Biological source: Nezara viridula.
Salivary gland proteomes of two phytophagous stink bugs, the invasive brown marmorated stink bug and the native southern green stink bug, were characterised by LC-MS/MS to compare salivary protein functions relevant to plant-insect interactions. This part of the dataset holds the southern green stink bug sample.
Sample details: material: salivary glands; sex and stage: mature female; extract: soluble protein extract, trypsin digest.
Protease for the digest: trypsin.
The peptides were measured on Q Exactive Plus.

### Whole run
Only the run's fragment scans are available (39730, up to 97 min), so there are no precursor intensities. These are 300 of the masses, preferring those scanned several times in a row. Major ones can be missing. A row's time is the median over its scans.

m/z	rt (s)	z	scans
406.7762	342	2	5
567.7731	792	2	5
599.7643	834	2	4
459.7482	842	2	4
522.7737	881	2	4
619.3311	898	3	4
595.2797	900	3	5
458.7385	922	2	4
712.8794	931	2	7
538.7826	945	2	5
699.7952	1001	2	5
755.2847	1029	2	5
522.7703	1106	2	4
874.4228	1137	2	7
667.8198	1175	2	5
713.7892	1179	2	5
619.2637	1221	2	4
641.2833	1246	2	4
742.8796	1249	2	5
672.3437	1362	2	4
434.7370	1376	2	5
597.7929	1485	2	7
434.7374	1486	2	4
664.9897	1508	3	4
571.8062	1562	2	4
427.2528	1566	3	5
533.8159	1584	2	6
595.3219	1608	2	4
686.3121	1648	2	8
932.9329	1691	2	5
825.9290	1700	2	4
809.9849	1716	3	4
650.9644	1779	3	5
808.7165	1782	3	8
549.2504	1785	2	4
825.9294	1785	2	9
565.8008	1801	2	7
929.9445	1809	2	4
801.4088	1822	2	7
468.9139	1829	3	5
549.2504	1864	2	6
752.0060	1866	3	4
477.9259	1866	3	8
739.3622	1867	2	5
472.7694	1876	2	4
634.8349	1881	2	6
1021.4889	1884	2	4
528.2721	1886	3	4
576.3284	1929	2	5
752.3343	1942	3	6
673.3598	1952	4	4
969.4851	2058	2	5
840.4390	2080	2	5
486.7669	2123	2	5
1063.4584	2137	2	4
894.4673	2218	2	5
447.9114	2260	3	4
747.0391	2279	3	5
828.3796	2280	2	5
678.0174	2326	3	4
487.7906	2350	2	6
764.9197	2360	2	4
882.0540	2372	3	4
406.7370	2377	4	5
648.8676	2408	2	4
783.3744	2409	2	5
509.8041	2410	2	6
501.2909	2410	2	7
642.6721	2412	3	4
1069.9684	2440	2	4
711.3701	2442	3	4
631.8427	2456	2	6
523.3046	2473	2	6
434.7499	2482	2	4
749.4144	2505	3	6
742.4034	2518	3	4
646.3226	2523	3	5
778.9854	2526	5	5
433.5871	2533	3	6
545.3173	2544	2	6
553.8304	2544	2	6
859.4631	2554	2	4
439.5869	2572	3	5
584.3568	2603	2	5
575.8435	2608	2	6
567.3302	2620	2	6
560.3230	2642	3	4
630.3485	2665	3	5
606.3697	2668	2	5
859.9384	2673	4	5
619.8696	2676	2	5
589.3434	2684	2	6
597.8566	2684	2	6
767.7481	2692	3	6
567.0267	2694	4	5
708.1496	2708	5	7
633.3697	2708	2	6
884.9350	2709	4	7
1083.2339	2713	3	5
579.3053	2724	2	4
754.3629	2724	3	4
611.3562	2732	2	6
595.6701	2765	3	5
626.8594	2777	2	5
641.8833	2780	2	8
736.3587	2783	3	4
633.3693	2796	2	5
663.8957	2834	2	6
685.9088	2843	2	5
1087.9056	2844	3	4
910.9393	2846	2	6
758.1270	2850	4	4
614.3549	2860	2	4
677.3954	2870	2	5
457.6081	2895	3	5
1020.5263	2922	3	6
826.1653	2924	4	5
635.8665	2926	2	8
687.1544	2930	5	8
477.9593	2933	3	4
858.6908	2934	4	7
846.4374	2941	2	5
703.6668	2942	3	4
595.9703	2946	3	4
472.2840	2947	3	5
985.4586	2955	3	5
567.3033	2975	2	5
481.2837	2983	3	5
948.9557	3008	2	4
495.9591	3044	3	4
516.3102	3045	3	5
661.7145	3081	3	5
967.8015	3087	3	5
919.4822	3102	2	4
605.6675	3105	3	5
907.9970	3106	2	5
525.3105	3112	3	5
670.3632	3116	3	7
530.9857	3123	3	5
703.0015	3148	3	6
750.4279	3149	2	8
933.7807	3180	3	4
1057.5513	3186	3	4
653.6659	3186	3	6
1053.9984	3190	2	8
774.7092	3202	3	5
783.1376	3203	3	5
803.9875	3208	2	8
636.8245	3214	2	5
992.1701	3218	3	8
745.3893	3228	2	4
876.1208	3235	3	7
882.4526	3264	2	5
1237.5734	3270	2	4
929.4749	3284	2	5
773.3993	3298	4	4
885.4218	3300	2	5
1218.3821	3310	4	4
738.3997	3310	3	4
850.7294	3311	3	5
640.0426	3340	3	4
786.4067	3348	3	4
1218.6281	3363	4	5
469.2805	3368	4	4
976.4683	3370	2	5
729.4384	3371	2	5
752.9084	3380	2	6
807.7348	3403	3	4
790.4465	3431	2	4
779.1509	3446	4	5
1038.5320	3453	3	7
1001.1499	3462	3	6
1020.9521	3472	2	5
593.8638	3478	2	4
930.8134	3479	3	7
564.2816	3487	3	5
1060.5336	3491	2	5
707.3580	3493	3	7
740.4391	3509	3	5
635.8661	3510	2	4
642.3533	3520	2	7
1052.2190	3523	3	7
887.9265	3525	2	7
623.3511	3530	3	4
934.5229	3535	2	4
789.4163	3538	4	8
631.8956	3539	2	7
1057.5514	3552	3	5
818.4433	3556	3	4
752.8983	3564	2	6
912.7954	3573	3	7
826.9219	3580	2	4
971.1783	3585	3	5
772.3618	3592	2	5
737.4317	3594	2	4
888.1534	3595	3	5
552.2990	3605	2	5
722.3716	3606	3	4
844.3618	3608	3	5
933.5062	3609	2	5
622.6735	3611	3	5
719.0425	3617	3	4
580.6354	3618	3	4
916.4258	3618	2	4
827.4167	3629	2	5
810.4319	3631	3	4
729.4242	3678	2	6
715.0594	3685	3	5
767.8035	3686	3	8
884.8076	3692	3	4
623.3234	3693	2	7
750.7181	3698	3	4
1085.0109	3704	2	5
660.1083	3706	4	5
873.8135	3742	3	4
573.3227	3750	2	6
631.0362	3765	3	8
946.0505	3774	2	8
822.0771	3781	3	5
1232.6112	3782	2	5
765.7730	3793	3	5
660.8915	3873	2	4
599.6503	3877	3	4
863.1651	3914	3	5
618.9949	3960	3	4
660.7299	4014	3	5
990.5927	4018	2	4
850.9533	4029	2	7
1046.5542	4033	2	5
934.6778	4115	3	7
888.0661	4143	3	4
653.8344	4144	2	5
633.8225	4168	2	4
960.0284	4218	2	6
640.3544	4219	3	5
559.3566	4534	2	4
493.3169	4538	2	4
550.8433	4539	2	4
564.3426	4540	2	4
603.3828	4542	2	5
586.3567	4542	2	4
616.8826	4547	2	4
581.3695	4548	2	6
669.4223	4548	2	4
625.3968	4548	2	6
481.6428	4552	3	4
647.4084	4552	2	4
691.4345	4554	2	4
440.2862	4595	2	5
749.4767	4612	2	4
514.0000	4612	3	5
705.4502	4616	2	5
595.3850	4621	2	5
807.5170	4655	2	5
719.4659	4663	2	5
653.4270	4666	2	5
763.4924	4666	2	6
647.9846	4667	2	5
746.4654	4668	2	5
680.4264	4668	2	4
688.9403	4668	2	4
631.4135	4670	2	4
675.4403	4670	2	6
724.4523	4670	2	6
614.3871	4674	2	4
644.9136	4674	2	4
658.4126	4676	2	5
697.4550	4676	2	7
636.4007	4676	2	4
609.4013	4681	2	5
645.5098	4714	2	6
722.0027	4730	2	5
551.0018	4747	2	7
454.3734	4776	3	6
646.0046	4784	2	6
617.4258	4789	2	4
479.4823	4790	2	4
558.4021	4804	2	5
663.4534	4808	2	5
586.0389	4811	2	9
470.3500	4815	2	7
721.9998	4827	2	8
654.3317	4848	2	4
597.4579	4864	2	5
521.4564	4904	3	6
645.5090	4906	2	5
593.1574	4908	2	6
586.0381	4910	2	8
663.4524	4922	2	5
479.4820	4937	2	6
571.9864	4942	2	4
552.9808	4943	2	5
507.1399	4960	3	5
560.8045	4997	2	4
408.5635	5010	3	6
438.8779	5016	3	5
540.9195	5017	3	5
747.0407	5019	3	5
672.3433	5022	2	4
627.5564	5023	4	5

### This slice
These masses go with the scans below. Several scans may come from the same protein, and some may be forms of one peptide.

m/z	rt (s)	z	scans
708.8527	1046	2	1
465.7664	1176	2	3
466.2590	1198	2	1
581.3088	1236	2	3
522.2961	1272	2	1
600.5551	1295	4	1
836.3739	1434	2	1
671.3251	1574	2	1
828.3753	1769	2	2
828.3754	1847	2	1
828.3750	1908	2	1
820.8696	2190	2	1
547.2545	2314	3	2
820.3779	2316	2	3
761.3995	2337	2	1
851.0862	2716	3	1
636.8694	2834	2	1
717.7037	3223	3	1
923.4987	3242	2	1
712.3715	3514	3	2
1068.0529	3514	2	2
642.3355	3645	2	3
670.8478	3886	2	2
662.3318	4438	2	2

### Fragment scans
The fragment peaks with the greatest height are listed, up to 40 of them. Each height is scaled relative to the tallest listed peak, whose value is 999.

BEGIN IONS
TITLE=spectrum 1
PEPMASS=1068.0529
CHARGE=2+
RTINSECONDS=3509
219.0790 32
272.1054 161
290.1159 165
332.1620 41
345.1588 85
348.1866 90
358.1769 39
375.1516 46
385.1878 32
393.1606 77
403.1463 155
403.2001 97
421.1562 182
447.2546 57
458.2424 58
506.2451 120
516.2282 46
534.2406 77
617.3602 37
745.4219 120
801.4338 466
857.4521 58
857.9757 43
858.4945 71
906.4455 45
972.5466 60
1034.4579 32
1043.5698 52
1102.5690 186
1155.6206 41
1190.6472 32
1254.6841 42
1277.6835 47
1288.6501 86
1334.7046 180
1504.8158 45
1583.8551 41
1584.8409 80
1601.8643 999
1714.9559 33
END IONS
Ranking: {"MASMIPGLGSFANLGAGIVNSK": "firm, 99%"}
From: Neuropeptide (NEZAVI_LOCUS10464, A0A9P0HGL9)
Fragment matches: 219.0790 -> internal SM; 272.1054 -> b3-H2O; 290.1159 -> b3; 332.1620 -> internal SMI; 348.1866 -> y3; 393.1606 -> a4; 403.1463 -> b4-H2O; 403.2001 -> internal ASMI; 421.1562 -> b4; 447.2546 -> y4; 506.2451 -> a5; 516.2282 -> b5-H2O; 534.2406 -> b5; 617.3602 -> y6; 745.4219 -> y8; 801.4338 -> y17 2+; 857.9757 -> y18 2+; 858.4945 -> y9; 972.5466 -> y10; 1190.6472 -> y12; 1277.6835 -> y13; 1334.7046 -> y14; 1504.8158 -> y16; 1583.8551 -> y17-H2O; 1584.8409 -> y17-NH3; 1601.8643 -> y17; 1714.9559 -> y18

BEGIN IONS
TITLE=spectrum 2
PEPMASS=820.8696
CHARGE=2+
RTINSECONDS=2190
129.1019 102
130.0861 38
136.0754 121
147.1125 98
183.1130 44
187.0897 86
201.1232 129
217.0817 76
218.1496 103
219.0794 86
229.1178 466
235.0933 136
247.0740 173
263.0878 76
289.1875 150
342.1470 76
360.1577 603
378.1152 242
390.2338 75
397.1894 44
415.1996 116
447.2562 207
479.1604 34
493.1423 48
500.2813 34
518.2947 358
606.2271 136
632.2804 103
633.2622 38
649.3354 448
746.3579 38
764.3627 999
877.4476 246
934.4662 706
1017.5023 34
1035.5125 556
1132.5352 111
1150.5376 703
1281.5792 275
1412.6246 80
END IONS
Ranking: {"LDMMDTGLN(+0.98)MAGTAAK": "firm, 99%"}
From: Neuropeptide (NEZAVI_LOCUS10464, A0A9P0HGL9)
Fragment matches: 129.1019 -> y1-H2O; 130.0861 -> y1-NH3; 147.1125 -> y1; 201.1232 -> a2; 217.0817 -> internal DT; 218.1496 -> y2; 219.0794 -> internal DM-CO; 229.1178 -> b2; 235.0933 -> internal MM-CO; 247.0740 -> internal DM; 263.0878 -> internal MM; 289.1875 -> y3; 342.1470 -> b3-H2O; 360.1577 -> b3; 378.1152 -> internal DMM; 390.2338 -> y4; 447.2562 -> y5; 479.1604 -> internal MMDT; 493.1423 -> internal DMMD; 500.2813 -> y6-H2O; 518.2947 -> y6; 606.2271 -> b5; 632.2804 -> y13-H2O 2+; 649.3354 -> y7; 746.3579 -> y8-H2O; 764.3627 -> y8; 877.4476 -> y9; 934.4662 -> y10; 1017.5023 -> y11-H2O; 1035.5125 -> y11; 1132.5352 -> y12-H2O; 1150.5376 -> y12; 1281.5792 -> y13; 1412.6246 -> y14

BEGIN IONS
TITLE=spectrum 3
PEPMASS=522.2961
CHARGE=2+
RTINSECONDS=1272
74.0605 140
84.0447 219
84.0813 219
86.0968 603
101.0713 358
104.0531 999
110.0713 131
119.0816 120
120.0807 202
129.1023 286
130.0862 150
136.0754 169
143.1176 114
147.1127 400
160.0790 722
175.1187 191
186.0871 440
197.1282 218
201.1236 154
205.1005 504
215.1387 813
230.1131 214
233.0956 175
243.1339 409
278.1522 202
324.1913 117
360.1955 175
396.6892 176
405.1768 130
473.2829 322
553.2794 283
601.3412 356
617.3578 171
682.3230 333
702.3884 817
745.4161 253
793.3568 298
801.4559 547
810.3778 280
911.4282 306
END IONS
Ranking: {"EIVTQLNAR": "firm, 99%"}
From: t-SNARE coiled-coil homology domain-containing protein (NEZAVI_LOCUS8481, A0A9P0HAY0)
Fragment matches: 74.0605 -> imm. T; 84.0447 -> imm. E-H2O; 86.0968 -> imm. L/I; 101.0713 -> imm. Q; 175.1187 -> y1; 215.1387 -> a2; 243.1339 -> b2; 324.1913 -> b3-H2O; 360.1955 -> y3; 473.2829 -> y4; 601.3412 -> y5; 702.3884 -> y6; 801.4559 -> y7
Probably mixed in: MTQEFQMK [z=2] - 147.1127 -> y1; 233.0956 -> b2; 278.1522 -> y2; 553.2794 -> y4; 682.3230 -> y5; 810.3778 -> y6; 911.4282 -> y7

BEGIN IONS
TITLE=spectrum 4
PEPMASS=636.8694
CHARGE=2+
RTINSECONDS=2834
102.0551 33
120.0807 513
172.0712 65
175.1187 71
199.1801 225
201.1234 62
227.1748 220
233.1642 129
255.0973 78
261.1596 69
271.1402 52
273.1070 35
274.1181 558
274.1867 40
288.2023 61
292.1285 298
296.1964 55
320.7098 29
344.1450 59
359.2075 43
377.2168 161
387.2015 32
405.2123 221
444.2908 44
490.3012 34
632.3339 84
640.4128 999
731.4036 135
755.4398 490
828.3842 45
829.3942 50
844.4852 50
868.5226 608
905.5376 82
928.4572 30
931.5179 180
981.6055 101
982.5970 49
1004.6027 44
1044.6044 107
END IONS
Ranking: {"GSFIIDPVGIVR": "firm, 99%"}
From: thioredoxin-dependent peroxiredoxin (NEZAVI_LOCUS12815, A0A9P0MUX7)
Fragment matches: 120.0807 -> imm. F; 175.1187 -> y1; 199.1801 -> internal II-CO; 227.1748 -> internal II; 233.1642 -> internal FI-CO; 261.1596 -> internal FI; 274.1181 -> b3-H2O; 274.1867 -> y2; 292.1285 -> b3; 320.7098 -> y6 2+; 377.2168 -> a4; 387.2015 -> b4-H2O; 405.2123 -> b4; 444.2908 -> y4; 640.4128 -> y6; 755.4398 -> y7; 868.5226 -> y8; 981.6055 -> y9

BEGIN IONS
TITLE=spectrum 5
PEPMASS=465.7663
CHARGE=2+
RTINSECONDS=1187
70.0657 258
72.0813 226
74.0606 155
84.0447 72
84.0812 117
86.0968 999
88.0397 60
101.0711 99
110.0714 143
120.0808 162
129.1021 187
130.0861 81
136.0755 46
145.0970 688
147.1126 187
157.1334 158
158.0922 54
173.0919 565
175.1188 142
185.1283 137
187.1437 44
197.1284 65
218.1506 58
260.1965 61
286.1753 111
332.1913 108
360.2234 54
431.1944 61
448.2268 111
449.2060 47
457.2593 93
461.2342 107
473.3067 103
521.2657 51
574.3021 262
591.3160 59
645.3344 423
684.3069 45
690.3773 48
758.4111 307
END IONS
Ranking: {"TALALENAK": "firm, 99%"}
From: Neuropeptide (NEZAVI_LOCUS10464, A0A9P0HGL9)
Fragment matches: 74.0606 -> a1; 84.0447 -> imm. E-H2O; 84.0812 -> imm. K-NH3; 86.0968 -> imm. L/I; 129.1021 -> y1-H2O; 130.0861 -> y1-NH3; 145.0970 -> a2; 147.1126 -> y1; 157.1334 -> internal AL-CO; 173.0919 -> b2; 185.1283 -> internal AL; 218.1506 -> y2; 286.1753 -> b3; 332.1913 -> y3; 461.2342 -> y4

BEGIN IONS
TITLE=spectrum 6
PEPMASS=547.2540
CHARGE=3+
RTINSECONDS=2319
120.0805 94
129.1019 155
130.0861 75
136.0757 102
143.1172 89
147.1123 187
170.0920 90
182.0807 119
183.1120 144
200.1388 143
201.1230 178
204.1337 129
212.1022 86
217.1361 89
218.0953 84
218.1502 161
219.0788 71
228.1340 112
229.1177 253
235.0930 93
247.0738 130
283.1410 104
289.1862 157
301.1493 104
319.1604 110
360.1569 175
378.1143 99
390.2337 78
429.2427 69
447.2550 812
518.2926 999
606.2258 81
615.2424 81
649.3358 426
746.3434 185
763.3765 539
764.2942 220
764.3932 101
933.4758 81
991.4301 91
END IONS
Compared with scan 2, this peptide measures about 0.98 Da lighter. Shared peaks include that scan's b5, y1, y2, y3, y4, y5, y6 and y7. Moved by the same mass: scan 2's y8 to 763.3765, y10 to 933.4758.
Ranking: {"LDMMDTGLNMAGTAAK": "firm, 99%"}
From: Neuropeptide (NEZAVI_LOCUS10464, A0A9P0HGL9)
Fragment matches: 129.1019 -> y1-H2O; 130.0861 -> y1-NH3; 147.1123 -> y1; 200.1388 -> y2-H2O; 201.1230 -> a2; 218.1502 -> y2; 219.0788 -> internal DM-CO; 228.1340 -> internal LN; 229.1177 -> b2; 247.0738 -> internal DM; 289.1862 -> y3; 301.1493 -> internal AGTA; 360.1569 -> b3; 378.1143 -> internal DMM; 390.2337 -> y4; 429.2427 -> y5-H2O; 447.2550 -> y5; 518.2926 -> y6; 606.2258 -> b5; 649.3358 -> y7; 746.3434 -> y8-NH3; 763.3765 -> y8; 764.2942 -> b7; 933.4758 -> y10; 991.4301 -> b9

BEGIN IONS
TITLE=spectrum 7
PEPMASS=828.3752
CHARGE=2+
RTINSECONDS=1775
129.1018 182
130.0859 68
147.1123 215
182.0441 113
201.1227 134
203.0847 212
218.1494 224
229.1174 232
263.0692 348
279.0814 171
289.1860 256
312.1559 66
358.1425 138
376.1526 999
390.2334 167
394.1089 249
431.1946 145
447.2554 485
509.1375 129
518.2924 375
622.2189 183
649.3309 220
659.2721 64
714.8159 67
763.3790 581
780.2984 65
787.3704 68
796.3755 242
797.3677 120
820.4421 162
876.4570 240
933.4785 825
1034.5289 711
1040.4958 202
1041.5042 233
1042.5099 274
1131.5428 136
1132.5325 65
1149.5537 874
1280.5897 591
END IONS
Against scan 6, this peptide measures about 16.00 Da heavier. The peaks in common include scan 6's y2, y3, y4, y5, y6, y7, y8 and y10. Moved by the same mass: scan 6's b3 to 376.1526, b5 to 622.2189.
Ranking: {"LDM(+15.99)MDTGLNMAGTAAK": "firm, 99%"}
From: Neuropeptide (NEZAVI_LOCUS10464, A0A9P0HGL9)
Fragment matches: 129.1018 -> y1-H2O; 130.0859 -> y1-NH3; 147.1123 -> y1; 201.1227 -> a2; 203.0847 -> internal MA; 218.1494 -> y2; 229.1174 -> b2; 263.0692 -> internal DM(+15.99); 279.0814 -> internal M(+15.99)M; 289.1860 -> y3; 312.1559 -> b3-CH4SO; 358.1425 -> b3-H2O; 376.1526 -> b3; 390.2334 -> y4; 394.1089 -> internal DM(+15.99)M; 447.2554 -> y5; 509.1375 -> internal DM(+15.99)MD; 518.2924 -> y6; 622.2189 -> b5; 649.3309 -> y7; 659.2721 -> b6-CH4SO; 763.3790 -> y8; 796.3755 -> prec-CH4SO 2+; 876.4570 -> y9; 933.4785 -> y10; 1034.5289 -> y11; 1131.5428 -> y12-H2O; 1132.5325 -> y12-NH3; 1149.5537 -> y12; 1280.5897 -> y13

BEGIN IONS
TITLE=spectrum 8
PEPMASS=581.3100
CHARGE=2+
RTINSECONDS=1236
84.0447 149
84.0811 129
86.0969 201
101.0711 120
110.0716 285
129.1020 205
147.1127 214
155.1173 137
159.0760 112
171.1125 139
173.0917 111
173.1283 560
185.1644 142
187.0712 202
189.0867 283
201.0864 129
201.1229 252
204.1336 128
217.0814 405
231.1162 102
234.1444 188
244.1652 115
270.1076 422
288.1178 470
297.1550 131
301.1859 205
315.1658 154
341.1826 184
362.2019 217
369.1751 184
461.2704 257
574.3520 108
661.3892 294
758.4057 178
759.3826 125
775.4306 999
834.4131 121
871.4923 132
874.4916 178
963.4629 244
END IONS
Ranking: {"ADTVNSLVQSK": "firm, 99%"}
From: Neuropeptide (NEZAVI_LOCUS10464, A0A9P0HGL9)
Fragment matches: 84.0447 -> imm. Q-NH3; 84.0811 -> imm. K-NH3; 86.0969 -> imm. L/I; 101.0711 -> imm. Q; 129.1020 -> y1-H2O; 147.1127 -> y1; 159.0760 -> a2; 173.1283 -> internal TV-CO; 187.0712 -> b2; 189.0867 -> internal DT-CO; 201.1229 -> internal TV; 217.0814 -> internal DT; 234.1444 -> y2; 270.1076 -> b3-H2O; 288.1178 -> b3; 297.1550 -> internal TVN-H2O; 315.1658 -> internal TVN; 362.2019 -> y3; 369.1751 -> b4-H2O; 461.2704 -> y4; 574.3520 -> y5; 661.3892 -> y6; 758.4057 -> y7-NH3; 775.4306 -> y7; 874.4916 -> y8

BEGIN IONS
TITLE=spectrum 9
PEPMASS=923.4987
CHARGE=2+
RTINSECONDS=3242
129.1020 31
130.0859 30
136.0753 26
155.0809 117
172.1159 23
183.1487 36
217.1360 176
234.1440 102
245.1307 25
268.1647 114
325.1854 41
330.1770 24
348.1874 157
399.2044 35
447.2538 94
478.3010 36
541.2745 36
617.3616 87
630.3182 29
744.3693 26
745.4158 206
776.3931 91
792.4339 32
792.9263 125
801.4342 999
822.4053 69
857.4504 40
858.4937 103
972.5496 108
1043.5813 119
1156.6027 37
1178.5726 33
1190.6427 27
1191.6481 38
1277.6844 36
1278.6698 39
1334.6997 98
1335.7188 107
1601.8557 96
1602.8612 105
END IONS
Relative to scan 1, this peptide measures about 289.11 Da lighter. Recurring here: that scan's y8, y9, y10, y12, y13, y14, y17 and y17 2+. Shifted by that mass: that scan's b5 to 245.1307 (b2 here).
Ranking: {"MIPGLGSFANLGAGIVNSK": "firm, 99%"}
From: Neuropeptide (NEZAVI_LOCUS10464, A0A9P0HGL9)
Fragment matches: 129.1020 -> y1-H2O; 130.0859 -> y1-NH3; 155.0809 -> internal PG; 217.1360 -> a2; 234.1440 -> y2; 245.1307 -> b2; 268.1647 -> internal IPG; 325.1854 -> internal PGLG; 330.1770 -> y3-H2O; 348.1874 -> y3; 399.2044 -> b4; 447.2538 -> y4; 617.3616 -> y6; 745.4158 -> y8; 792.4339 -> y17-H2O 2+; 792.9263 -> y17-NH3 2+; 801.4342 -> y17 2+; 858.4937 -> y9; 972.5496 -> y10; 1043.5813 -> y11; 1190.6427 -> y12; 1191.6481 -> y12 iso1; 1277.6844 -> y13; 1334.6997 -> y14; 1601.8557 -> y17; 1602.8612 -> y17 iso1

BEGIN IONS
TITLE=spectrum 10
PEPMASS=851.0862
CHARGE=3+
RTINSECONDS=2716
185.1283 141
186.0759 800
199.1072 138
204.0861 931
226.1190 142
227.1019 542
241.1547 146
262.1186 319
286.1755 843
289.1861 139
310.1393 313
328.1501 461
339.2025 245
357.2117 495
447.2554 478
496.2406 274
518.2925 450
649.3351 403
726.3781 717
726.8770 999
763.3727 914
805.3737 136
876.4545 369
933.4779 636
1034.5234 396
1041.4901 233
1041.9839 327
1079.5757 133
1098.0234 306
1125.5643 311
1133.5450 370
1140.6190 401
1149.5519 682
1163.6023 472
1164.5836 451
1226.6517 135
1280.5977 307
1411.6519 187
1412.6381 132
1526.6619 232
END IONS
Compared with scan 6, the neutral mass is about 911.50 Da heavier. Shared peaks include scan 6's y3, y5, y6, y7, y8 and y10. Shifted by that mass: that scan's b2 to 1140.6190 (b11 here).
Ranking: {"TALALENAKLDMMDTGLNMAGTAAK": "firm, 99%"}
From: Neuropeptide (NEZAVI_LOCUS10464, A0A9P0HGL9)
Fragment matches: 185.1283 -> internal AL; 286.1755 -> b3; 289.1861 -> y3; 339.2025 -> b4-H2O; 357.2117 -> b4; 447.2554 -> y5; 518.2925 -> y6; 649.3351 -> y7; 763.3727 -> y8; 876.4545 -> y9; 933.4779 -> y10; 1034.5234 -> y11; 1041.4901 -> y20 2+; 1041.9839 -> y20 2+ iso1; 1098.0234 -> y21 2+; 1133.5450 -> y22 2+; 1140.6190 -> b11; 1149.5519 -> y12; 1280.5977 -> y13; 1411.6519 -> y14; 1526.6619 -> y15

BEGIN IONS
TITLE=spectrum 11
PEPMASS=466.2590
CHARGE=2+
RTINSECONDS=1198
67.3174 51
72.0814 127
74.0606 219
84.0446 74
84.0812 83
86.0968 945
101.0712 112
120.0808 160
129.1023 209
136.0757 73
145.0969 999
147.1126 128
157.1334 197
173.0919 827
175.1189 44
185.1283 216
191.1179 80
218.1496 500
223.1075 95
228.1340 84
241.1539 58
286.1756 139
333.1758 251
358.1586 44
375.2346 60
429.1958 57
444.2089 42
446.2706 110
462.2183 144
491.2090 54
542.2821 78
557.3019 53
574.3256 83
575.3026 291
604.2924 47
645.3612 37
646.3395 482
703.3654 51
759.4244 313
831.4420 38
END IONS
Against scan 5, this peptide measures about 0.99 Da heavier. Recurring here: that scan's b2, b3, y1 and y2. Moved by the same mass: scan 5's y3 to 333.1758, y4 to 462.2183.
Ranking: {"TALALEN(+0.98)AK": "firm, 99%"}
From: Neuropeptide (NEZAVI_LOCUS10464, A0A9P0HGL9)
Fragment matches: 74.0606 -> a1; 84.0446 -> imm. E-H2O; 84.0812 -> imm. K-NH3; 86.0968 -> imm. L/I; 129.1023 -> y1-H2O; 145.0969 -> a2; 147.1126 -> y1; 157.1334 -> internal AL-CO; 173.0919 -> b2; 185.1283 -> internal AL; 218.1496 -> y2; 286.1756 -> b3; 333.1758 -> y3; 358.1586 -> internal LEN(+0.98); 429.1958 -> internal ALEN(+0.98); 444.2089 -> y4-H2O; 462.2183 -> y4; 575.3026 -> y5; 646.3395 -> y6; 759.4244 -> y7

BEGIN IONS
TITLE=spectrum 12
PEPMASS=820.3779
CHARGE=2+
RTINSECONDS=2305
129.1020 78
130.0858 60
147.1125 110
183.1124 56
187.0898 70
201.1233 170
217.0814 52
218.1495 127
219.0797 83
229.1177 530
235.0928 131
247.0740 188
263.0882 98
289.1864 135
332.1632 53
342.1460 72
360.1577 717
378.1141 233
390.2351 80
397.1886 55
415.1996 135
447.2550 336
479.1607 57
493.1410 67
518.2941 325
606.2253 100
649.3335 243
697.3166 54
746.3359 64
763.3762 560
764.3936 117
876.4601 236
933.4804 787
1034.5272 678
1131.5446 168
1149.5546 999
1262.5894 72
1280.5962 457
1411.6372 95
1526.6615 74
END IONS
The same neutral mass as scan 6, in a different charge state and at about the same time. The peaks in common include that scan's y2, y3, y4, y5, y6, y7, y8 and y10.
Ranking: {"LDMMDTGLNMAGTAAK": "firm, 99%"}
From: Neuropeptide (NEZAVI_LOCUS10464, A0A9P0HGL9)
Fragment matches: 129.1020 -> y1-H2O; 130.0858 -> y1-NH3; 147.1125 -> y1; 201.1233 -> a2; 217.0814 -> internal DT; 218.1495 -> y2; 219.0797 -> internal DM-CO; 229.1177 -> b2; 235.0928 -> internal MM-CO; 247.0740 -> internal DM; 263.0882 -> internal MM; 289.1864 -> y3; 332.1632 -> a3; 342.1460 -> b3-H2O; 360.1577 -> b3; 378.1141 -> internal DMM; 390.2351 -> y4; 447.2550 -> y5; 479.1607 -> internal MMDT; 493.1410 -> internal DMMD; 518.2941 -> y6; 606.2253 -> b5; 649.3335 -> y7; 697.3166 -> y14-H2O 2+; 763.3762 -> y8; 876.4601 -> y9; 933.4804 -> y10; 1034.5272 -> y11; 1131.5446 -> y12-H2O; 1149.5546 -> y12; 1262.5894 -> y13-H2O; 1280.5962 -> y13; 1411.6372 -> y14; 1526.6615 -> y15

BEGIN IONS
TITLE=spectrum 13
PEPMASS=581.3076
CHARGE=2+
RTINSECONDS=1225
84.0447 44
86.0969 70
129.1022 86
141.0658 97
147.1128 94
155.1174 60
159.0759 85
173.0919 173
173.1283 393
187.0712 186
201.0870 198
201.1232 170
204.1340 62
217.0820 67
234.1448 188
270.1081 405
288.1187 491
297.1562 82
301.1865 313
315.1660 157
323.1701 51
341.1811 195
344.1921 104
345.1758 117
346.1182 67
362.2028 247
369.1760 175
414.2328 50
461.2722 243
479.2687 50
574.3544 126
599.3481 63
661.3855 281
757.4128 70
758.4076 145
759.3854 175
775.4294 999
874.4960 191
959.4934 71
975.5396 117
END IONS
The same precursor as scan 8 and at about the same time. Shared peaks include scan 8's y1, y2, y3, y4, y5, y6, y7 and y8.
Ranking: {"ADTVNSLVQSK": "firm, 99%"}
From: Neuropeptide (NEZAVI_LOCUS10464, A0A9P0HGL9)
Fragment matches: 84.0447 -> imm. Q-NH3; 86.0969 -> imm. L/I; 129.1022 -> y1-H2O; 147.1128 -> y1; 159.0759 -> a2; 173.1283 -> internal TV-CO; 187.0712 -> b2; 201.1232 -> internal TV; 217.0820 -> internal DT; 234.1448 -> y2; 270.1081 -> b3-H2O; 288.1187 -> b3; 297.1562 -> internal TVN-H2O; 315.1660 -> internal TVN; 344.1921 -> y3-H2O; 345.1758 -> y3-NH3; 362.2028 -> y3; 369.1760 -> b4-H2O; 414.2328 -> internal VNSL; 461.2722 -> y4; 479.2687 -> y9-H2O 2+; 574.3544 -> y5; 661.3855 -> y6; 757.4128 -> y7-H2O; 758.4076 -> y7-NH3; 775.4294 -> y7; 874.4960 -> y8; 975.5396 -> y9

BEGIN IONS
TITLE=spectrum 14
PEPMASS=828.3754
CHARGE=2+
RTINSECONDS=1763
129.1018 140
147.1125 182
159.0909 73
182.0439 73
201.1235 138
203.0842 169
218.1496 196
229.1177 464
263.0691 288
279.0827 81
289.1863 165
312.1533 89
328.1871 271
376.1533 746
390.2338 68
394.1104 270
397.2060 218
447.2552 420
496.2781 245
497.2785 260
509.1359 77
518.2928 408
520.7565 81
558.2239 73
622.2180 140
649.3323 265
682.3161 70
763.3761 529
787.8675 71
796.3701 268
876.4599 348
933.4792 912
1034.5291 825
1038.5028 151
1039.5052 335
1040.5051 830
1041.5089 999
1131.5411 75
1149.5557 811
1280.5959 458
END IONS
Same precursor as scan 7 and at about the same time. Recurring here: that scan's y6, y7, y8, y9, y10, y11, y12 and y13.
Ranking: {"LDM(+15.99)MDTGLNMAGTAAK": "firm, 99%"}
From: Neuropeptide (NEZAVI_LOCUS10464, A0A9P0HGL9)
Fragment matches: 129.1018 -> y1-H2O; 147.1125 -> y1; 201.1235 -> a2; 203.0842 -> internal MA; 218.1496 -> y2; 229.1177 -> b2; 263.0691 -> internal DM(+15.99); 279.0827 -> internal M(+15.99)M; 289.1863 -> y3; 312.1533 -> b3-CH4SO; 376.1533 -> b3; 390.2338 -> y4; 394.1104 -> internal DM(+15.99)M; 447.2552 -> y5; 509.1359 -> internal DM(+15.99)MD; 518.2928 -> y6; 558.2239 -> b5-CH4SO; 622.2180 -> b5; 649.3323 -> y7; 763.3761 -> y8; 796.3701 -> prec-CH4SO 2+; 876.4599 -> y9; 933.4792 -> y10; 1034.5291 -> y11; 1131.5411 -> y12-H2O; 1149.5557 -> y12; 1280.5959 -> y13

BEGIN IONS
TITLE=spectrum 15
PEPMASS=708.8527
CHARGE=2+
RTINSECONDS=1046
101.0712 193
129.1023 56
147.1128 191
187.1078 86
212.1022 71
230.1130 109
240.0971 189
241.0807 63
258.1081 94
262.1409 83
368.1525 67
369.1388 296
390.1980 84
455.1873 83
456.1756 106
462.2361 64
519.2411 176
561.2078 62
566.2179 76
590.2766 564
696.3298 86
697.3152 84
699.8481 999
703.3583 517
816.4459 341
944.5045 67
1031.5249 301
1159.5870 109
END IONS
Ranking: {"QEQSQILAEQDK": "firm, 99%"}
From: t-SNARE coiled-coil homology domain-containing protein (NEZAVI_LOCUS8481, A0A9P0HAY0)
Fragment matches: 101.0712 -> a1; 129.1023 -> y1-H2O; 147.1128 -> y1; 230.1130 -> a2; 240.0971 -> b2-H2O; 241.0807 -> b2-NH3; 258.1081 -> b2; 262.1409 -> y2; 368.1525 -> b3-H2O; 369.1388 -> b3-NH3; 390.1980 -> y3; 455.1873 -> b4-H2O; 456.1756 -> b4-NH3; 519.2411 -> y4; 590.2766 -> y5; 696.3298 -> b6-H2O; 697.3152 -> b6-NH3; 699.8481 -> prec-H2O 2+; 703.3583 -> y6; 816.4459 -> y7; 944.5045 -> y8; 1159.5870 -> y10

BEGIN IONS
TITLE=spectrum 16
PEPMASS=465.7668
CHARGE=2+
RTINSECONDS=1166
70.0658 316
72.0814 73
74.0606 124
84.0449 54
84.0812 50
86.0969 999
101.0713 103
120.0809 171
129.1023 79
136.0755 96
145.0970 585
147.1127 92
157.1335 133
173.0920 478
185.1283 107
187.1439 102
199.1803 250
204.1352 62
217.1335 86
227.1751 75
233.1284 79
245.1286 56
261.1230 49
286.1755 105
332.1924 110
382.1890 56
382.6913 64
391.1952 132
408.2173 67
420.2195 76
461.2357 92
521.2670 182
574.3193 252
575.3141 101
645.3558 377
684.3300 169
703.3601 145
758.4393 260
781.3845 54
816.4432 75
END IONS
Same precursor as scan 5 and at about the same time. Shared peaks include that scan's b2, b3, y1, y3 and y4.
Ranking: {"TALALENAK": "firm, 99%"}
From: Neuropeptide (NEZAVI_LOCUS10464, A0A9P0HGL9)
Fragment matches: 74.0606 -> a1; 84.0449 -> imm. E-H2O; 84.0812 -> imm. K-NH3; 86.0969 -> imm. L/I; 129.1023 -> y1-H2O; 145.0970 -> a2; 147.1127 -> y1; 157.1335 -> internal AL-CO; 173.0920 -> b2; 185.1283 -> internal AL; 286.1755 -> b3; 332.1924 -> y3; 461.2357 -> y4; 574.3193 -> y5; 645.3558 -> y6; 758.4393 -> y7
Probably mixed in: FPYTGSTR [z=2] - 245.1286 -> b2; 420.2195 -> y4; 521.2670 -> y5; 684.3300 -> y6; 781.3845 -> y7

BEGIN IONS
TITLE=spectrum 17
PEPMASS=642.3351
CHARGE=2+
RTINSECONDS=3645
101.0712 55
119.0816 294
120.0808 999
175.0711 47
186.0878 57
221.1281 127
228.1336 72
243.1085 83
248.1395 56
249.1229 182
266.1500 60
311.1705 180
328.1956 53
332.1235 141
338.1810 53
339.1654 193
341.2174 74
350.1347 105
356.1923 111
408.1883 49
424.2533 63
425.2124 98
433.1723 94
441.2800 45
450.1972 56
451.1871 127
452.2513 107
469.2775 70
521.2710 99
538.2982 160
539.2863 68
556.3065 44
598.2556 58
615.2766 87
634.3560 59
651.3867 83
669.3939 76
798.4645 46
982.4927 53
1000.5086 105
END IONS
Ranking: {"QGGLLSLFNSFT": "firm, 99%"}
From: Neuropeptide (NEZAVI_LOCUS10464, A0A9P0HGL9)
Fragment matches: 101.0712 -> a1; 120.0808 -> imm. F; 186.0878 -> b2; 228.1336 -> internal GGL; 243.1085 -> b3; 249.1229 -> y2-H2O; 328.1956 -> a4; 338.1810 -> b4-H2O; 339.1654 -> b4-NH3; 341.2174 -> internal GGLL; 356.1923 -> b4; 441.2800 -> a5; 450.1972 -> y4-H2O; 451.1871 -> y4-NH3; 452.2513 -> b5-NH3; 469.2775 -> b5; 538.2982 -> b6-H2O; 539.2863 -> b6-NH3; 556.3065 -> b6; 598.2556 -> y5-NH3; 615.2766 -> y5; 651.3867 -> b7-H2O; 669.3939 -> b7; 1000.5086 -> b10-NH3

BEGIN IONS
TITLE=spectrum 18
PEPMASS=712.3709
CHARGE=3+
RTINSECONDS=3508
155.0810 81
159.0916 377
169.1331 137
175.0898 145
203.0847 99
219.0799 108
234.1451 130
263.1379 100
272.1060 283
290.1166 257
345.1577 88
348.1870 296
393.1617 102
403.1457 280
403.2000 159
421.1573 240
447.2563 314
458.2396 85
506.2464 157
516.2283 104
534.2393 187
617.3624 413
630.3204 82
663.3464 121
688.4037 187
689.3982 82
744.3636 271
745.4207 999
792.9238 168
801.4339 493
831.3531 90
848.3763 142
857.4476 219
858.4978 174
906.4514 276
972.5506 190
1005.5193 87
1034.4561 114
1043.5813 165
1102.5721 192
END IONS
The same neutral mass as scan 1, in a different charge state and at about the same time. Shared peaks include scan 1's b5, y3, y4, y6, y8, y9, y10 and y17 2+.
Ranking: {"MASMIPGLGSFANLGAGIVNSK": "firm, 99%"}
From: Neuropeptide (NEZAVI_LOCUS10464, A0A9P0HGL9)
Fragment matches: 155.0810 -> internal PG; 175.0898 -> a2; 203.0847 -> b2; 219.0799 -> internal SM; 234.1451 -> y2; 272.1060 -> b3-H2O; 290.1166 -> b3; 348.1870 -> y3; 393.1617 -> a4; 403.1457 -> b4-H2O; 403.2000 -> internal ASMI; 421.1573 -> b4; 447.2563 -> y4; 506.2464 -> a5; 516.2283 -> b5-H2O; 534.2393 -> b5; 617.3624 -> y6; 688.4037 -> y7; 745.4207 -> y8; 792.9238 -> y17-NH3 2+; 801.4339 -> y17 2+; 858.4978 -> y9; 972.5506 -> y10; 1043.5813 -> y11

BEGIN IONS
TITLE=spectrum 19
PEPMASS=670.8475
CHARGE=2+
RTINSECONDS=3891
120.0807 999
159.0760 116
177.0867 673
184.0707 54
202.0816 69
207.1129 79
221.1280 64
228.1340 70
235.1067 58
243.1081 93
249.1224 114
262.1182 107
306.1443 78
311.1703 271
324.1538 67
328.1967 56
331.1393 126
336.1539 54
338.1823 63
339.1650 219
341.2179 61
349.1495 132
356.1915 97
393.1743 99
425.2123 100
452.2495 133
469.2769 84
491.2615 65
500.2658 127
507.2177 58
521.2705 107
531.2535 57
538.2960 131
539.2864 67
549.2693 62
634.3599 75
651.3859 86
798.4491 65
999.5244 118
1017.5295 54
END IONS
Against scan 17, the neutral mass is about 57.02 Da heavier. Recurring here: scan 17's b3, b4 and b5.
Ranking: {"QGGLLSLFNSFTG": "good, 90%"}
From: Neuropeptide (NEZAVI_LOCUS10464, A0A9P0HGL9)
Fragment matches: 120.0807 -> imm. F; 159.0760 -> y2-H2O; 177.0867 -> y2; 184.0707 -> internal NS-H2O; 202.0816 -> internal NS; 207.1129 -> internal SF-CO; 221.1280 -> internal FT-CO; 228.1340 -> internal GGL; 235.1067 -> internal SF; 243.1081 -> b3; 249.1224 -> internal FT; 262.1182 -> internal FN; 306.1443 -> y3-H2O; 324.1538 -> y3; 328.1967 -> a4; 331.1393 -> internal FNS-H2O; 336.1539 -> internal SFT; 338.1823 -> b4-H2O; 339.1650 -> b4-NH3; 341.2179 -> internal GGLL; 349.1495 -> internal FNS; 356.1915 -> b4; 393.1743 -> y4-H2O; 452.2495 -> b5-NH3; 469.2769 -> b5; 507.2177 -> y5-H2O; 538.2960 -> b6-H2O; 539.2864 -> b6-NH3; 651.3859 -> b7-H2O; 798.4491 -> b8-H2O; 999.5244 -> b10-H2O; 1017.5295 -> b10

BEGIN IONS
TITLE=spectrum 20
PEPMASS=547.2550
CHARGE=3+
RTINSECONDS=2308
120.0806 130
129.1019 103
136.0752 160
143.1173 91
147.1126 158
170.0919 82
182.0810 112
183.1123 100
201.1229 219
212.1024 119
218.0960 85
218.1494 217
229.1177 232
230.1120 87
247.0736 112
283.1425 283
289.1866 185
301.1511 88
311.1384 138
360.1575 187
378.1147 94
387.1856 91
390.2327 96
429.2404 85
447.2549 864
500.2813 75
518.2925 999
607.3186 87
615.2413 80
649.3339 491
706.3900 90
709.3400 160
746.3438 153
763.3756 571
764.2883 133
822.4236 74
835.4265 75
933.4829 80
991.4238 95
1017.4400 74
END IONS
Same neutral mass as scan 12, in a different charge state and at about the same time. Recurring here: scan 12's y2, y3, y4, y5, y6, y7, y8 and y10.
Ranking: {"LDMMDTGLNMAGTAAK": "firm, 99%"}
From: Neuropeptide (NEZAVI_LOCUS10464, A0A9P0HGL9)
Fragment matches: 129.1019 -> y1-H2O; 147.1126 -> y1; 201.1229 -> a2; 212.1024 -> internal AGT-H2O; 218.1494 -> y2; 229.1177 -> b2; 230.1120 -> internal AGT; 247.0736 -> internal DM; 289.1866 -> y3; 301.1511 -> internal AGTA; 360.1575 -> b3; 378.1147 -> internal DMM; 387.1856 -> internal DTGL; 390.2327 -> y4; 429.2404 -> y5-H2O; 447.2549 -> y5; 500.2813 -> y6-H2O; 518.2925 -> y6; 649.3339 -> y7; 746.3438 -> y8-NH3; 763.3756 -> y8; 764.2883 -> b7; 933.4829 -> y10; 991.4238 -> b9

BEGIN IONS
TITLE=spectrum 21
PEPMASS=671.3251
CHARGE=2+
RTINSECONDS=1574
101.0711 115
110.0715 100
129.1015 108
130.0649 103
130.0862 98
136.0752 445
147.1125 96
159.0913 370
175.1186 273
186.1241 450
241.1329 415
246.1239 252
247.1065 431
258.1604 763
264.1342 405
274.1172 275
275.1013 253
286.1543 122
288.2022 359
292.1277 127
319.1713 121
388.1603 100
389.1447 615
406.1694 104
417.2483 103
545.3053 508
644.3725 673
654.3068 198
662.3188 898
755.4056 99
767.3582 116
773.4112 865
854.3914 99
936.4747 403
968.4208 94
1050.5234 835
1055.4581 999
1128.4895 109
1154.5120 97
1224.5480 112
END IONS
Ranking: {"QYNYEVQELR": "firm, 99%"}
From: t-SNARE coiled-coil homology domain-containing protein (NEZAVI_LOCUS8481, A0A9P0HAY0)
Fragment matches: 101.0711 -> a1; 136.0752 -> imm. Y; 175.1186 -> y1; 264.1342 -> a2; 274.1172 -> b2-H2O; 275.1013 -> b2-NH3; 288.2022 -> y2; 292.1277 -> b2; 388.1603 -> b3-H2O; 389.1447 -> b3-NH3; 406.1694 -> b3; 417.2483 -> y3; 545.3053 -> y4; 644.3725 -> y5; 662.3188 -> prec-H2O 2+; 755.4056 -> y6-H2O; 773.4112 -> y6; 936.4747 -> y7; 1050.5234 -> y8

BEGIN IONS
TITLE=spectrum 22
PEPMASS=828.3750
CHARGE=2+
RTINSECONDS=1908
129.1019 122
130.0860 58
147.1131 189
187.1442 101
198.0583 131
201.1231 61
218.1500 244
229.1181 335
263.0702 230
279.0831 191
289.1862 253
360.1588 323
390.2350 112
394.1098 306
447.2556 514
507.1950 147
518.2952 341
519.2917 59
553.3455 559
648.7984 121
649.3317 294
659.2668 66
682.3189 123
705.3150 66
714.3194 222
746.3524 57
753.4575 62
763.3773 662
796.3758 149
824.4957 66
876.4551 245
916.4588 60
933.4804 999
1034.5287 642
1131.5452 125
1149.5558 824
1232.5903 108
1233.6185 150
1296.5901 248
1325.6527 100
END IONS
The same precursor as scan 7, but 2 min later. A modification may sit on another residue here, which would move the fragments between the two sites. The peaks in common include scan 7's y5, y6, y7, y8, y9, y10, y11 and y12.
Ranking: {"LDMM(+15.99)DTGLNMAGTAAK": "firm, 99%"}
From: Neuropeptide (NEZAVI_LOCUS10464, A0A9P0HGL9)
Fragment matches: 129.1019 -> y1-H2O; 130.0860 -> y1-NH3; 147.1131 -> y1; 201.1231 -> a2; 218.1500 -> y2; 229.1181 -> b2; 263.0702 -> internal M(+15.99)D; 279.0831 -> internal MM(+15.99); 289.1862 -> y3; 360.1588 -> b3; 390.2350 -> y4; 394.1098 -> internal DMM(+15.99); 447.2556 -> y5; 507.1950 -> b4; 518.2952 -> y6; 648.7984 -> y13 2+; 649.3317 -> y7; 659.2668 -> b6-CH4SO; 682.3189 -> y14-CH4SO 2+; 705.3150 -> y14-H2O 2+; 714.3194 -> y14 2+; 746.3524 -> y8-NH3; 763.3773 -> y8; 796.3758 -> prec-CH4SO 2+; 876.4551 -> y9; 916.4588 -> y10-NH3; 933.4804 -> y10; 1034.5287 -> y11; 1131.5452 -> y12-H2O; 1149.5558 -> y12; 1232.5903 -> y13-CH4SO; 1296.5901 -> y13

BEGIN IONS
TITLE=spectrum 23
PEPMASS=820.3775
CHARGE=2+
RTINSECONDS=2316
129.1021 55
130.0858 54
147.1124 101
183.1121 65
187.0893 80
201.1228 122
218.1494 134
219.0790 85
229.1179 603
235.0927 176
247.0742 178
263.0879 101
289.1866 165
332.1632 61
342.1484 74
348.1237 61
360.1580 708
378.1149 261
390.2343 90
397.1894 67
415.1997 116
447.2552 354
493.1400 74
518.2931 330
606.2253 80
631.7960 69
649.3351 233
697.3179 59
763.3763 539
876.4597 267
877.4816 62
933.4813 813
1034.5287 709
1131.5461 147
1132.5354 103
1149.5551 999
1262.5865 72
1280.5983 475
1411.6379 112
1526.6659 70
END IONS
Same neutral mass as scan 6, in a different charge state and at about the same time. The peaks in common include that scan's y2, y3, y4, y5, y6, y7, y8 and y10.
Ranking: {"LDMMDTGLNMAGTAAK": "firm, 99%"}
From: Neuropeptide (NEZAVI_LOCUS10464, A0A9P0HGL9)
Fragment matches: 129.1021 -> y1-H2O; 130.0858 -> y1-NH3; 147.1124 -> y1; 201.1228 -> a2; 218.1494 -> y2; 219.0790 -> internal DM-CO; 229.1179 -> b2; 235.0927 -> internal MM-CO; 247.0742 -> internal DM; 263.0879 -> internal MM; 289.1866 -> y3; 332.1632 -> a3; 342.1484 -> b3-H2O; 348.1237 -> internal MDT; 360.1580 -> b3; 378.1149 -> internal DMM; 390.2343 -> y4; 447.2552 -> y5; 493.1400 -> internal DMMD; 518.2931 -> y6; 606.2253 -> b5; 631.7960 -> y13-H2O 2+; 649.3351 -> y7; 697.3179 -> y14-H2O 2+; 763.3763 -> y8; 876.4597 -> y9; 933.4813 -> y10; 1034.5287 -> y11; 1131.5461 -> y12-H2O; 1132.5354 -> y12-NH3; 1149.5551 -> y12; 1262.5865 -> y13-H2O; 1280.5983 -> y13; 1411.6379 -> y14; 1526.6659 -> y15

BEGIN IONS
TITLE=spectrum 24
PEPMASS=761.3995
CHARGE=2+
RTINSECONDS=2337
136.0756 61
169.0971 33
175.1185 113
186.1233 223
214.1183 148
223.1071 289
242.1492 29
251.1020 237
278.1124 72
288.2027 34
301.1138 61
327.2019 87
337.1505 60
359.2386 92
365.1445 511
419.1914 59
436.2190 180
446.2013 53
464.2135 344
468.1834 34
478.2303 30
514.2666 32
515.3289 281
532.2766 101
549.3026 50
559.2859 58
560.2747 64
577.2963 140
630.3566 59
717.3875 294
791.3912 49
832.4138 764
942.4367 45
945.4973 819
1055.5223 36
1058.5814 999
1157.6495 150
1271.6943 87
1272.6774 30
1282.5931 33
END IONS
Ranking: {"SYNVLIDSDGVALR": "firm, 99%"}
From: thioredoxin-dependent peroxiredoxin (NEZAVI_LOCUS12815, A0A9P0MUX7)
Fragment matches: 136.0756 -> imm. Y; 175.1185 -> y1; 186.1233 -> internal NV-CO; 214.1183 -> internal NV; 223.1071 -> a2; 251.1020 -> b2; 278.1124 -> internal YN; 288.2027 -> y2; 327.2019 -> internal NVL; 337.1505 -> a3; 359.2386 -> y3; 365.1445 -> b3; 436.2190 -> a4; 446.2013 -> b4-H2O; 464.2135 -> b4; 515.3289 -> y5; 549.3026 -> a5; 559.2859 -> b5-H2O; 560.2747 -> b5-NH3; 577.2963 -> b5; 630.3566 -> y6; 717.3875 -> y7; 832.4138 -> y8; 945.4973 -> y9; 1058.5814 -> y10; 1157.6495 -> y11; 1271.6943 -> y12

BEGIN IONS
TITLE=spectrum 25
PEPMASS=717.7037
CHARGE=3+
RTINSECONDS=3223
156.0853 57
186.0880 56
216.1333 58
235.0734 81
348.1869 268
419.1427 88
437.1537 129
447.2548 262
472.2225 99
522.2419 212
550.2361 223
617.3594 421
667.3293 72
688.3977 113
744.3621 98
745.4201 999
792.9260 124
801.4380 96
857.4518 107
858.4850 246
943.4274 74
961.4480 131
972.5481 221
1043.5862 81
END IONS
Against scan 1, this peptide measures about 16.00 Da heavier. The peaks in common include scan 1's y3, y4, y6, y8, y10 and y17 2+. Moved by the same mass: scan 1's b4 to 437.1537, b5 to 550.2361.
Ranking: {"M(+15.99)ASMIPGLGSFANLGAGIVNSK": "fair, 65%", "MASM(+15.99)IPGLGSFANLGAGIVNSK": "speculative, 25%"}
The doubt is over which residue is modified.
From: Neuropeptide (NEZAVI_LOCUS10464, A0A9P0HGL9)
Fragment matches, assuming the first: 186.0880 -> internal AN; 216.1333 -> y2-H2O; 348.1869 -> y3; 419.1427 -> b4-H2O; 437.1537 -> b4; 447.2548 -> y4; 522.2419 -> a5; 550.2361 -> b5; 617.3594 -> y6; 688.3977 -> y7; 745.4201 -> y8; 792.9260 -> y17-NH3 2+; 801.4380 -> y17 2+; 943.4274 -> b10-H2O; 961.4480 -> b10; 972.5481 -> y10; 1043.5862 -> y11

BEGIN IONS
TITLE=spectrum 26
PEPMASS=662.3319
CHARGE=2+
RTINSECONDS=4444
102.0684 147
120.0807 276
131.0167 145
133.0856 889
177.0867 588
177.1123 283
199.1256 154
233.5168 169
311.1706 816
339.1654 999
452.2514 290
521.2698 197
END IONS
Compared with scan 19, this peptide measures about 17.03 Da lighter. Shared peaks include that scan's y2. Shifted by that mass: scan 19's b4 to 339.1654, b5 to 452.2514.
Ranking: {"(-17.03)-QGGLLSLFNSFTG": "good, 90%"}
From: Neuropeptide (NEZAVI_LOCUS10464, A0A9P0HGL9)
Fragment matches: 120.0807 -> imm. F; 177.0867 -> y2; 311.1706 -> a4; 339.1654 -> b4; 452.2514 -> b5; 521.2698 -> b6-H2O

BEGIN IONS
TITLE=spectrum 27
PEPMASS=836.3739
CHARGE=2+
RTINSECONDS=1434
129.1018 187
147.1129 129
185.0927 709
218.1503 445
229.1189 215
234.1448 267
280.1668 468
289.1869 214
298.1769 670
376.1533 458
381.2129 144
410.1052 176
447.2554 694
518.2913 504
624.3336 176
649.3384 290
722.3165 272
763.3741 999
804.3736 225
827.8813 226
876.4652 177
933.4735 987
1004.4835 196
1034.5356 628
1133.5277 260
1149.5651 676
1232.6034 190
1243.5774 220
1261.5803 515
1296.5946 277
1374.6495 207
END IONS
Against scan 14, the neutral mass is about 16.00 Da heavier. The peaks in common include that scan's y5, y6, y7, y8, y9, y10, y11 and y12. Moved by the same mass: that scan's y13 to 1296.5946.
Ranking: {"LDM(+15.99)M(+15.99)DTGLNMAGTAAK": "firm, 99%"}
From: Neuropeptide (NEZAVI_LOCUS10464, A0A9P0HGL9)
Fragment matches: 129.1018 -> y1-H2O; 147.1129 -> y1; 218.1503 -> y2; 229.1189 -> b2; 289.1869 -> y3; 376.1533 -> b3; 410.1052 -> internal DM(+15.99)M(+15.99); 447.2554 -> y5; 518.2913 -> y6; 649.3384 -> y7; 722.3165 -> y14 2+; 763.3741 -> y8; 804.3736 -> prec-CH4SO 2+; 876.4652 -> y9; 933.4735 -> y10; 1034.5356 -> y11; 1149.5651 -> y12; 1296.5946 -> y13

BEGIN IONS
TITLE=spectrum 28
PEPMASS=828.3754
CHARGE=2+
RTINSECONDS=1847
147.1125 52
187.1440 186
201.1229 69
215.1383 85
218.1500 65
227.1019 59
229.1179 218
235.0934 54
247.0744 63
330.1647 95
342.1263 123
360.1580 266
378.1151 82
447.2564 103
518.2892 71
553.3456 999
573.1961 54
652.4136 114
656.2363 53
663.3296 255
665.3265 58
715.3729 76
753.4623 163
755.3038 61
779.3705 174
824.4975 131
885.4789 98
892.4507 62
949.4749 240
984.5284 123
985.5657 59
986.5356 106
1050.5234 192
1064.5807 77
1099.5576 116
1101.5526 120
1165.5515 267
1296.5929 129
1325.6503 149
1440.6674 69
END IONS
The same precursor as scan 14. A modification may sit on another residue here, which would move the fragments between the two sites. The peaks in common include scan 14's b2, y1, y2, y5 and y6.
Ranking: {"LDMMDTGLNM(+15.99)AGTAAK": "firm, 99%"}
From: Neuropeptide (NEZAVI_LOCUS10464, A0A9P0HGL9)
Fragment matches: 147.1125 -> y1; 201.1229 -> a2; 218.1500 -> y2; 229.1179 -> b2; 360.1580 -> b3; 378.1151 -> internal DMM; 447.2564 -> y5; 518.2892 -> y6; 665.3265 -> y7; 715.3729 -> y8-CH4SO; 779.3705 -> y8; 885.4789 -> y10-CH4SO; 892.4507 -> y9; 949.4749 -> y10; 1050.5234 -> y11; 1101.5526 -> y12-CH4SO; 1165.5515 -> y12; 1296.5929 -> y13

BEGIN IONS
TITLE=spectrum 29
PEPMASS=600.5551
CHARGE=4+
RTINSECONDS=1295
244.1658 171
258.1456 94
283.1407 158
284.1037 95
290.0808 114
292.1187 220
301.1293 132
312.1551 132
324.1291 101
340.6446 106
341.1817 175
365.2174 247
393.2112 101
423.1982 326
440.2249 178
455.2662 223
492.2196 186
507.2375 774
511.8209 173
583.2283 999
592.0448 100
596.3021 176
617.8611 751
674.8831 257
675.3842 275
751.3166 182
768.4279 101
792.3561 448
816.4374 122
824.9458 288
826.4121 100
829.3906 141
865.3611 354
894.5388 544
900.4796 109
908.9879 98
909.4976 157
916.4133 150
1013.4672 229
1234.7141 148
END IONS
Ranking: {"HGEVC(+57.02)PANWNPDKPTIKPNPK": "firm, 99%"}
From: thioredoxin-dependent peroxiredoxin (NEZAVI_LOCUS12815, A0A9P0MUX7)
Fragment matches: 244.1658 -> y2; 283.1407 -> internal PAN; 292.1187 -> b5 2+; 301.1293 -> internal NW; 324.1291 -> b3; 340.6446 -> b6 2+; 341.1817 -> y3-NH3; 423.1982 -> b4; 511.8209 -> y9 2+; 583.2283 -> b5; 596.3021 -> prec-NH3 4+; 617.8611 -> y11 2+; 674.8831 -> y12 2+; 675.3842 -> y12 2+ iso1; 751.3166 -> b7; 816.4374 -> y14-NH3 2+; 824.9458 -> y14 2+; 865.3611 -> b8; 894.5388 -> y8; 900.4796 -> y16-NH3 2+; 908.9879 -> y16 2+; 909.4976 -> y16 2+ iso1; 1234.7141 -> y11

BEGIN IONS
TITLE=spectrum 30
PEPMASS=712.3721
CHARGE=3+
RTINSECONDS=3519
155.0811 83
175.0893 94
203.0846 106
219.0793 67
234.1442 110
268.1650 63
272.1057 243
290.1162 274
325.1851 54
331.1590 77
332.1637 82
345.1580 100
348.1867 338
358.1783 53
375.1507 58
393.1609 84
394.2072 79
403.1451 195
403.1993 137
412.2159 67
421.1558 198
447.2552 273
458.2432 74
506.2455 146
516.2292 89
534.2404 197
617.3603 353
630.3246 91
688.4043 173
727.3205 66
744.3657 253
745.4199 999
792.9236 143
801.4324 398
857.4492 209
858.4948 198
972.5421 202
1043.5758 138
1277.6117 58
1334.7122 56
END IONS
Same neutral mass as scan 1, at another charge and at about the same time. The peaks in common include scan 1's y3, y4, y6, y8, y9, y10, y14 and y17 2+.
Ranking: {"MASMIPGLGSFANLGAGIVNSK": "firm, 99%"}
From: Neuropeptide (NEZAVI_LOCUS10464, A0A9P0HGL9)
Fragment matches: 155.0811 -> internal PG; 175.0893 -> a2; 203.0846 -> b2; 219.0793 -> internal SM; 234.1442 -> y2; 268.1650 -> internal IPG; 272.1057 -> b3-H2O; 290.1162 -> b3; 325.1851 -> internal PGLG; 331.1590 -> y3-NH3; 332.1637 -> internal SMI; 348.1867 -> y3; 393.1609 -> a4; 403.1451 -> b4-H2O; 403.1993 -> internal ASMI; 412.2159 -> internal PGLGS; 421.1558 -> b4; 447.2552 -> y4; 506.2455 -> a5; 516.2292 -> b5-H2O; 534.2404 -> b5; 617.3603 -> y6; 688.4043 -> y7; 745.4199 -> y8; 792.9236 -> y17-NH3 2+; 801.4324 -> y17 2+; 858.4948 -> y9; 972.5421 -> y10; 1043.5758 -> y11; 1277.6117 -> b13; 1334.7122 -> y14

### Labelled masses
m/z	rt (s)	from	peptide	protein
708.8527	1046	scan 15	QEQSQILAEQDK	t-SNARE coiled-coil homology domain-containing protein (A0A9P0HAY0)
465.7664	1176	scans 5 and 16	TALALENAK	Neuropeptide (A0A9P0HGL9)
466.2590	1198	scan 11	TALALEN(+0.98)AK	Neuropeptide (A0A9P0HGL9)
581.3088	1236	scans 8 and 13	ADTVNSLVQSK	Neuropeptide (A0A9P0HGL9)
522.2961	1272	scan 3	EIVTQLNAR	t-SNARE coiled-coil homology domain-containing protein (A0A9P0HAY0)
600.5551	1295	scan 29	HGEVC(+57.02)PANWNPDKPTIKPNPK	thioredoxin-dependent peroxiredoxin (A0A9P0MUX7)
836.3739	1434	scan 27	LDM(+15.99)M(+15.99)DTGLNMAGTAAK	Neuropeptide (A0A9P0HGL9)
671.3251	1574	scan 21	QYNYEVQELR	t-SNARE coiled-coil homology domain-containing protein (A0A9P0HAY0)
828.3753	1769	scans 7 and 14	LDM(+15.99)MDTGLNMAGTAAK	Neuropeptide (A0A9P0HGL9)
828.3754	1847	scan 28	LDMMDTGLNM(+15.99)AGTAAK	Neuropeptide (A0A9P0HGL9)
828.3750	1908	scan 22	LDMM(+15.99)DTGLNMAGTAAK	Neuropeptide (A0A9P0HGL9)
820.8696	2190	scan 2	LDMMDTGLN(+0.98)MAGTAAK	Neuropeptide (A0A9P0HGL9)
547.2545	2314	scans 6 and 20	LDMMDTGLNMAGTAAK	Neuropeptide (A0A9P0HGL9)
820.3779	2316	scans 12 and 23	LDMMDTGLNMAGTAAK	Neuropeptide (A0A9P0HGL9)
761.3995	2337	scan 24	SYNVLIDSDGVALR	thioredoxin-dependent peroxiredoxin (A0A9P0MUX7)
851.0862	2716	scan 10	TALALENAKLDMMDTGLNMAGTAAK	Neuropeptide (A0A9P0HGL9)
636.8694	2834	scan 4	GSFIIDPVGIVR	thioredoxin-dependent peroxiredoxin (A0A9P0MUX7)
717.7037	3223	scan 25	M(+15.99)ASMIPGLGSFANLGAGIVNSK (site uncertain)	Neuropeptide (A0A9P0HGL9)
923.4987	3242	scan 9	MIPGLGSFANLGAGIVNSK	Neuropeptide (A0A9P0HGL9)
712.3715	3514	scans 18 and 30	MASMIPGLGSFANLGAGIVNSK	Neuropeptide (A0A9P0HGL9)
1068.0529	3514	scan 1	MASMIPGLGSFANLGAGIVNSK	Neuropeptide (A0A9P0HGL9)
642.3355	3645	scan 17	QGGLLSLFNSFT	Neuropeptide (A0A9P0HGL9)
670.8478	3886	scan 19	QGGLLSLFNSFTG	Neuropeptide (A0A9P0HGL9)
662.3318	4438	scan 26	(-17.03)-QGGLLSLFNSFTG	Neuropeptide (A0A9P0HGL9)

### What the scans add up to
- Scans 1, 2, 5, 6, 7, 8, 9, 10, 11, 12, 13, 14, 16, 17, 18, 19, 20, 22, 23, 25, 26, 27, 28 and 30: 8 peptides of Neuropeptide (NEZAVI_LOCUS10464, A0A9P0HGL9). These scans cover residues 71-103, 106-130 and 242-254 of its 254 residues.
- Scans 3, 15 and 21: 3 peptides of t-SNARE coiled-coil homology domain-containing protein (NEZAVI_LOCUS8481, A0A9P0HAY0). These scans cover residues 26-34, 57-66 and 149-160 of its 240 residues.
- Scans 4, 24 and 29: 3 peptides of thioredoxin-dependent peroxiredoxin (NEZAVI_LOCUS12815, A0A9P0MUX7). These scans cover residues 157-182 and 211-231 of its 241 residues.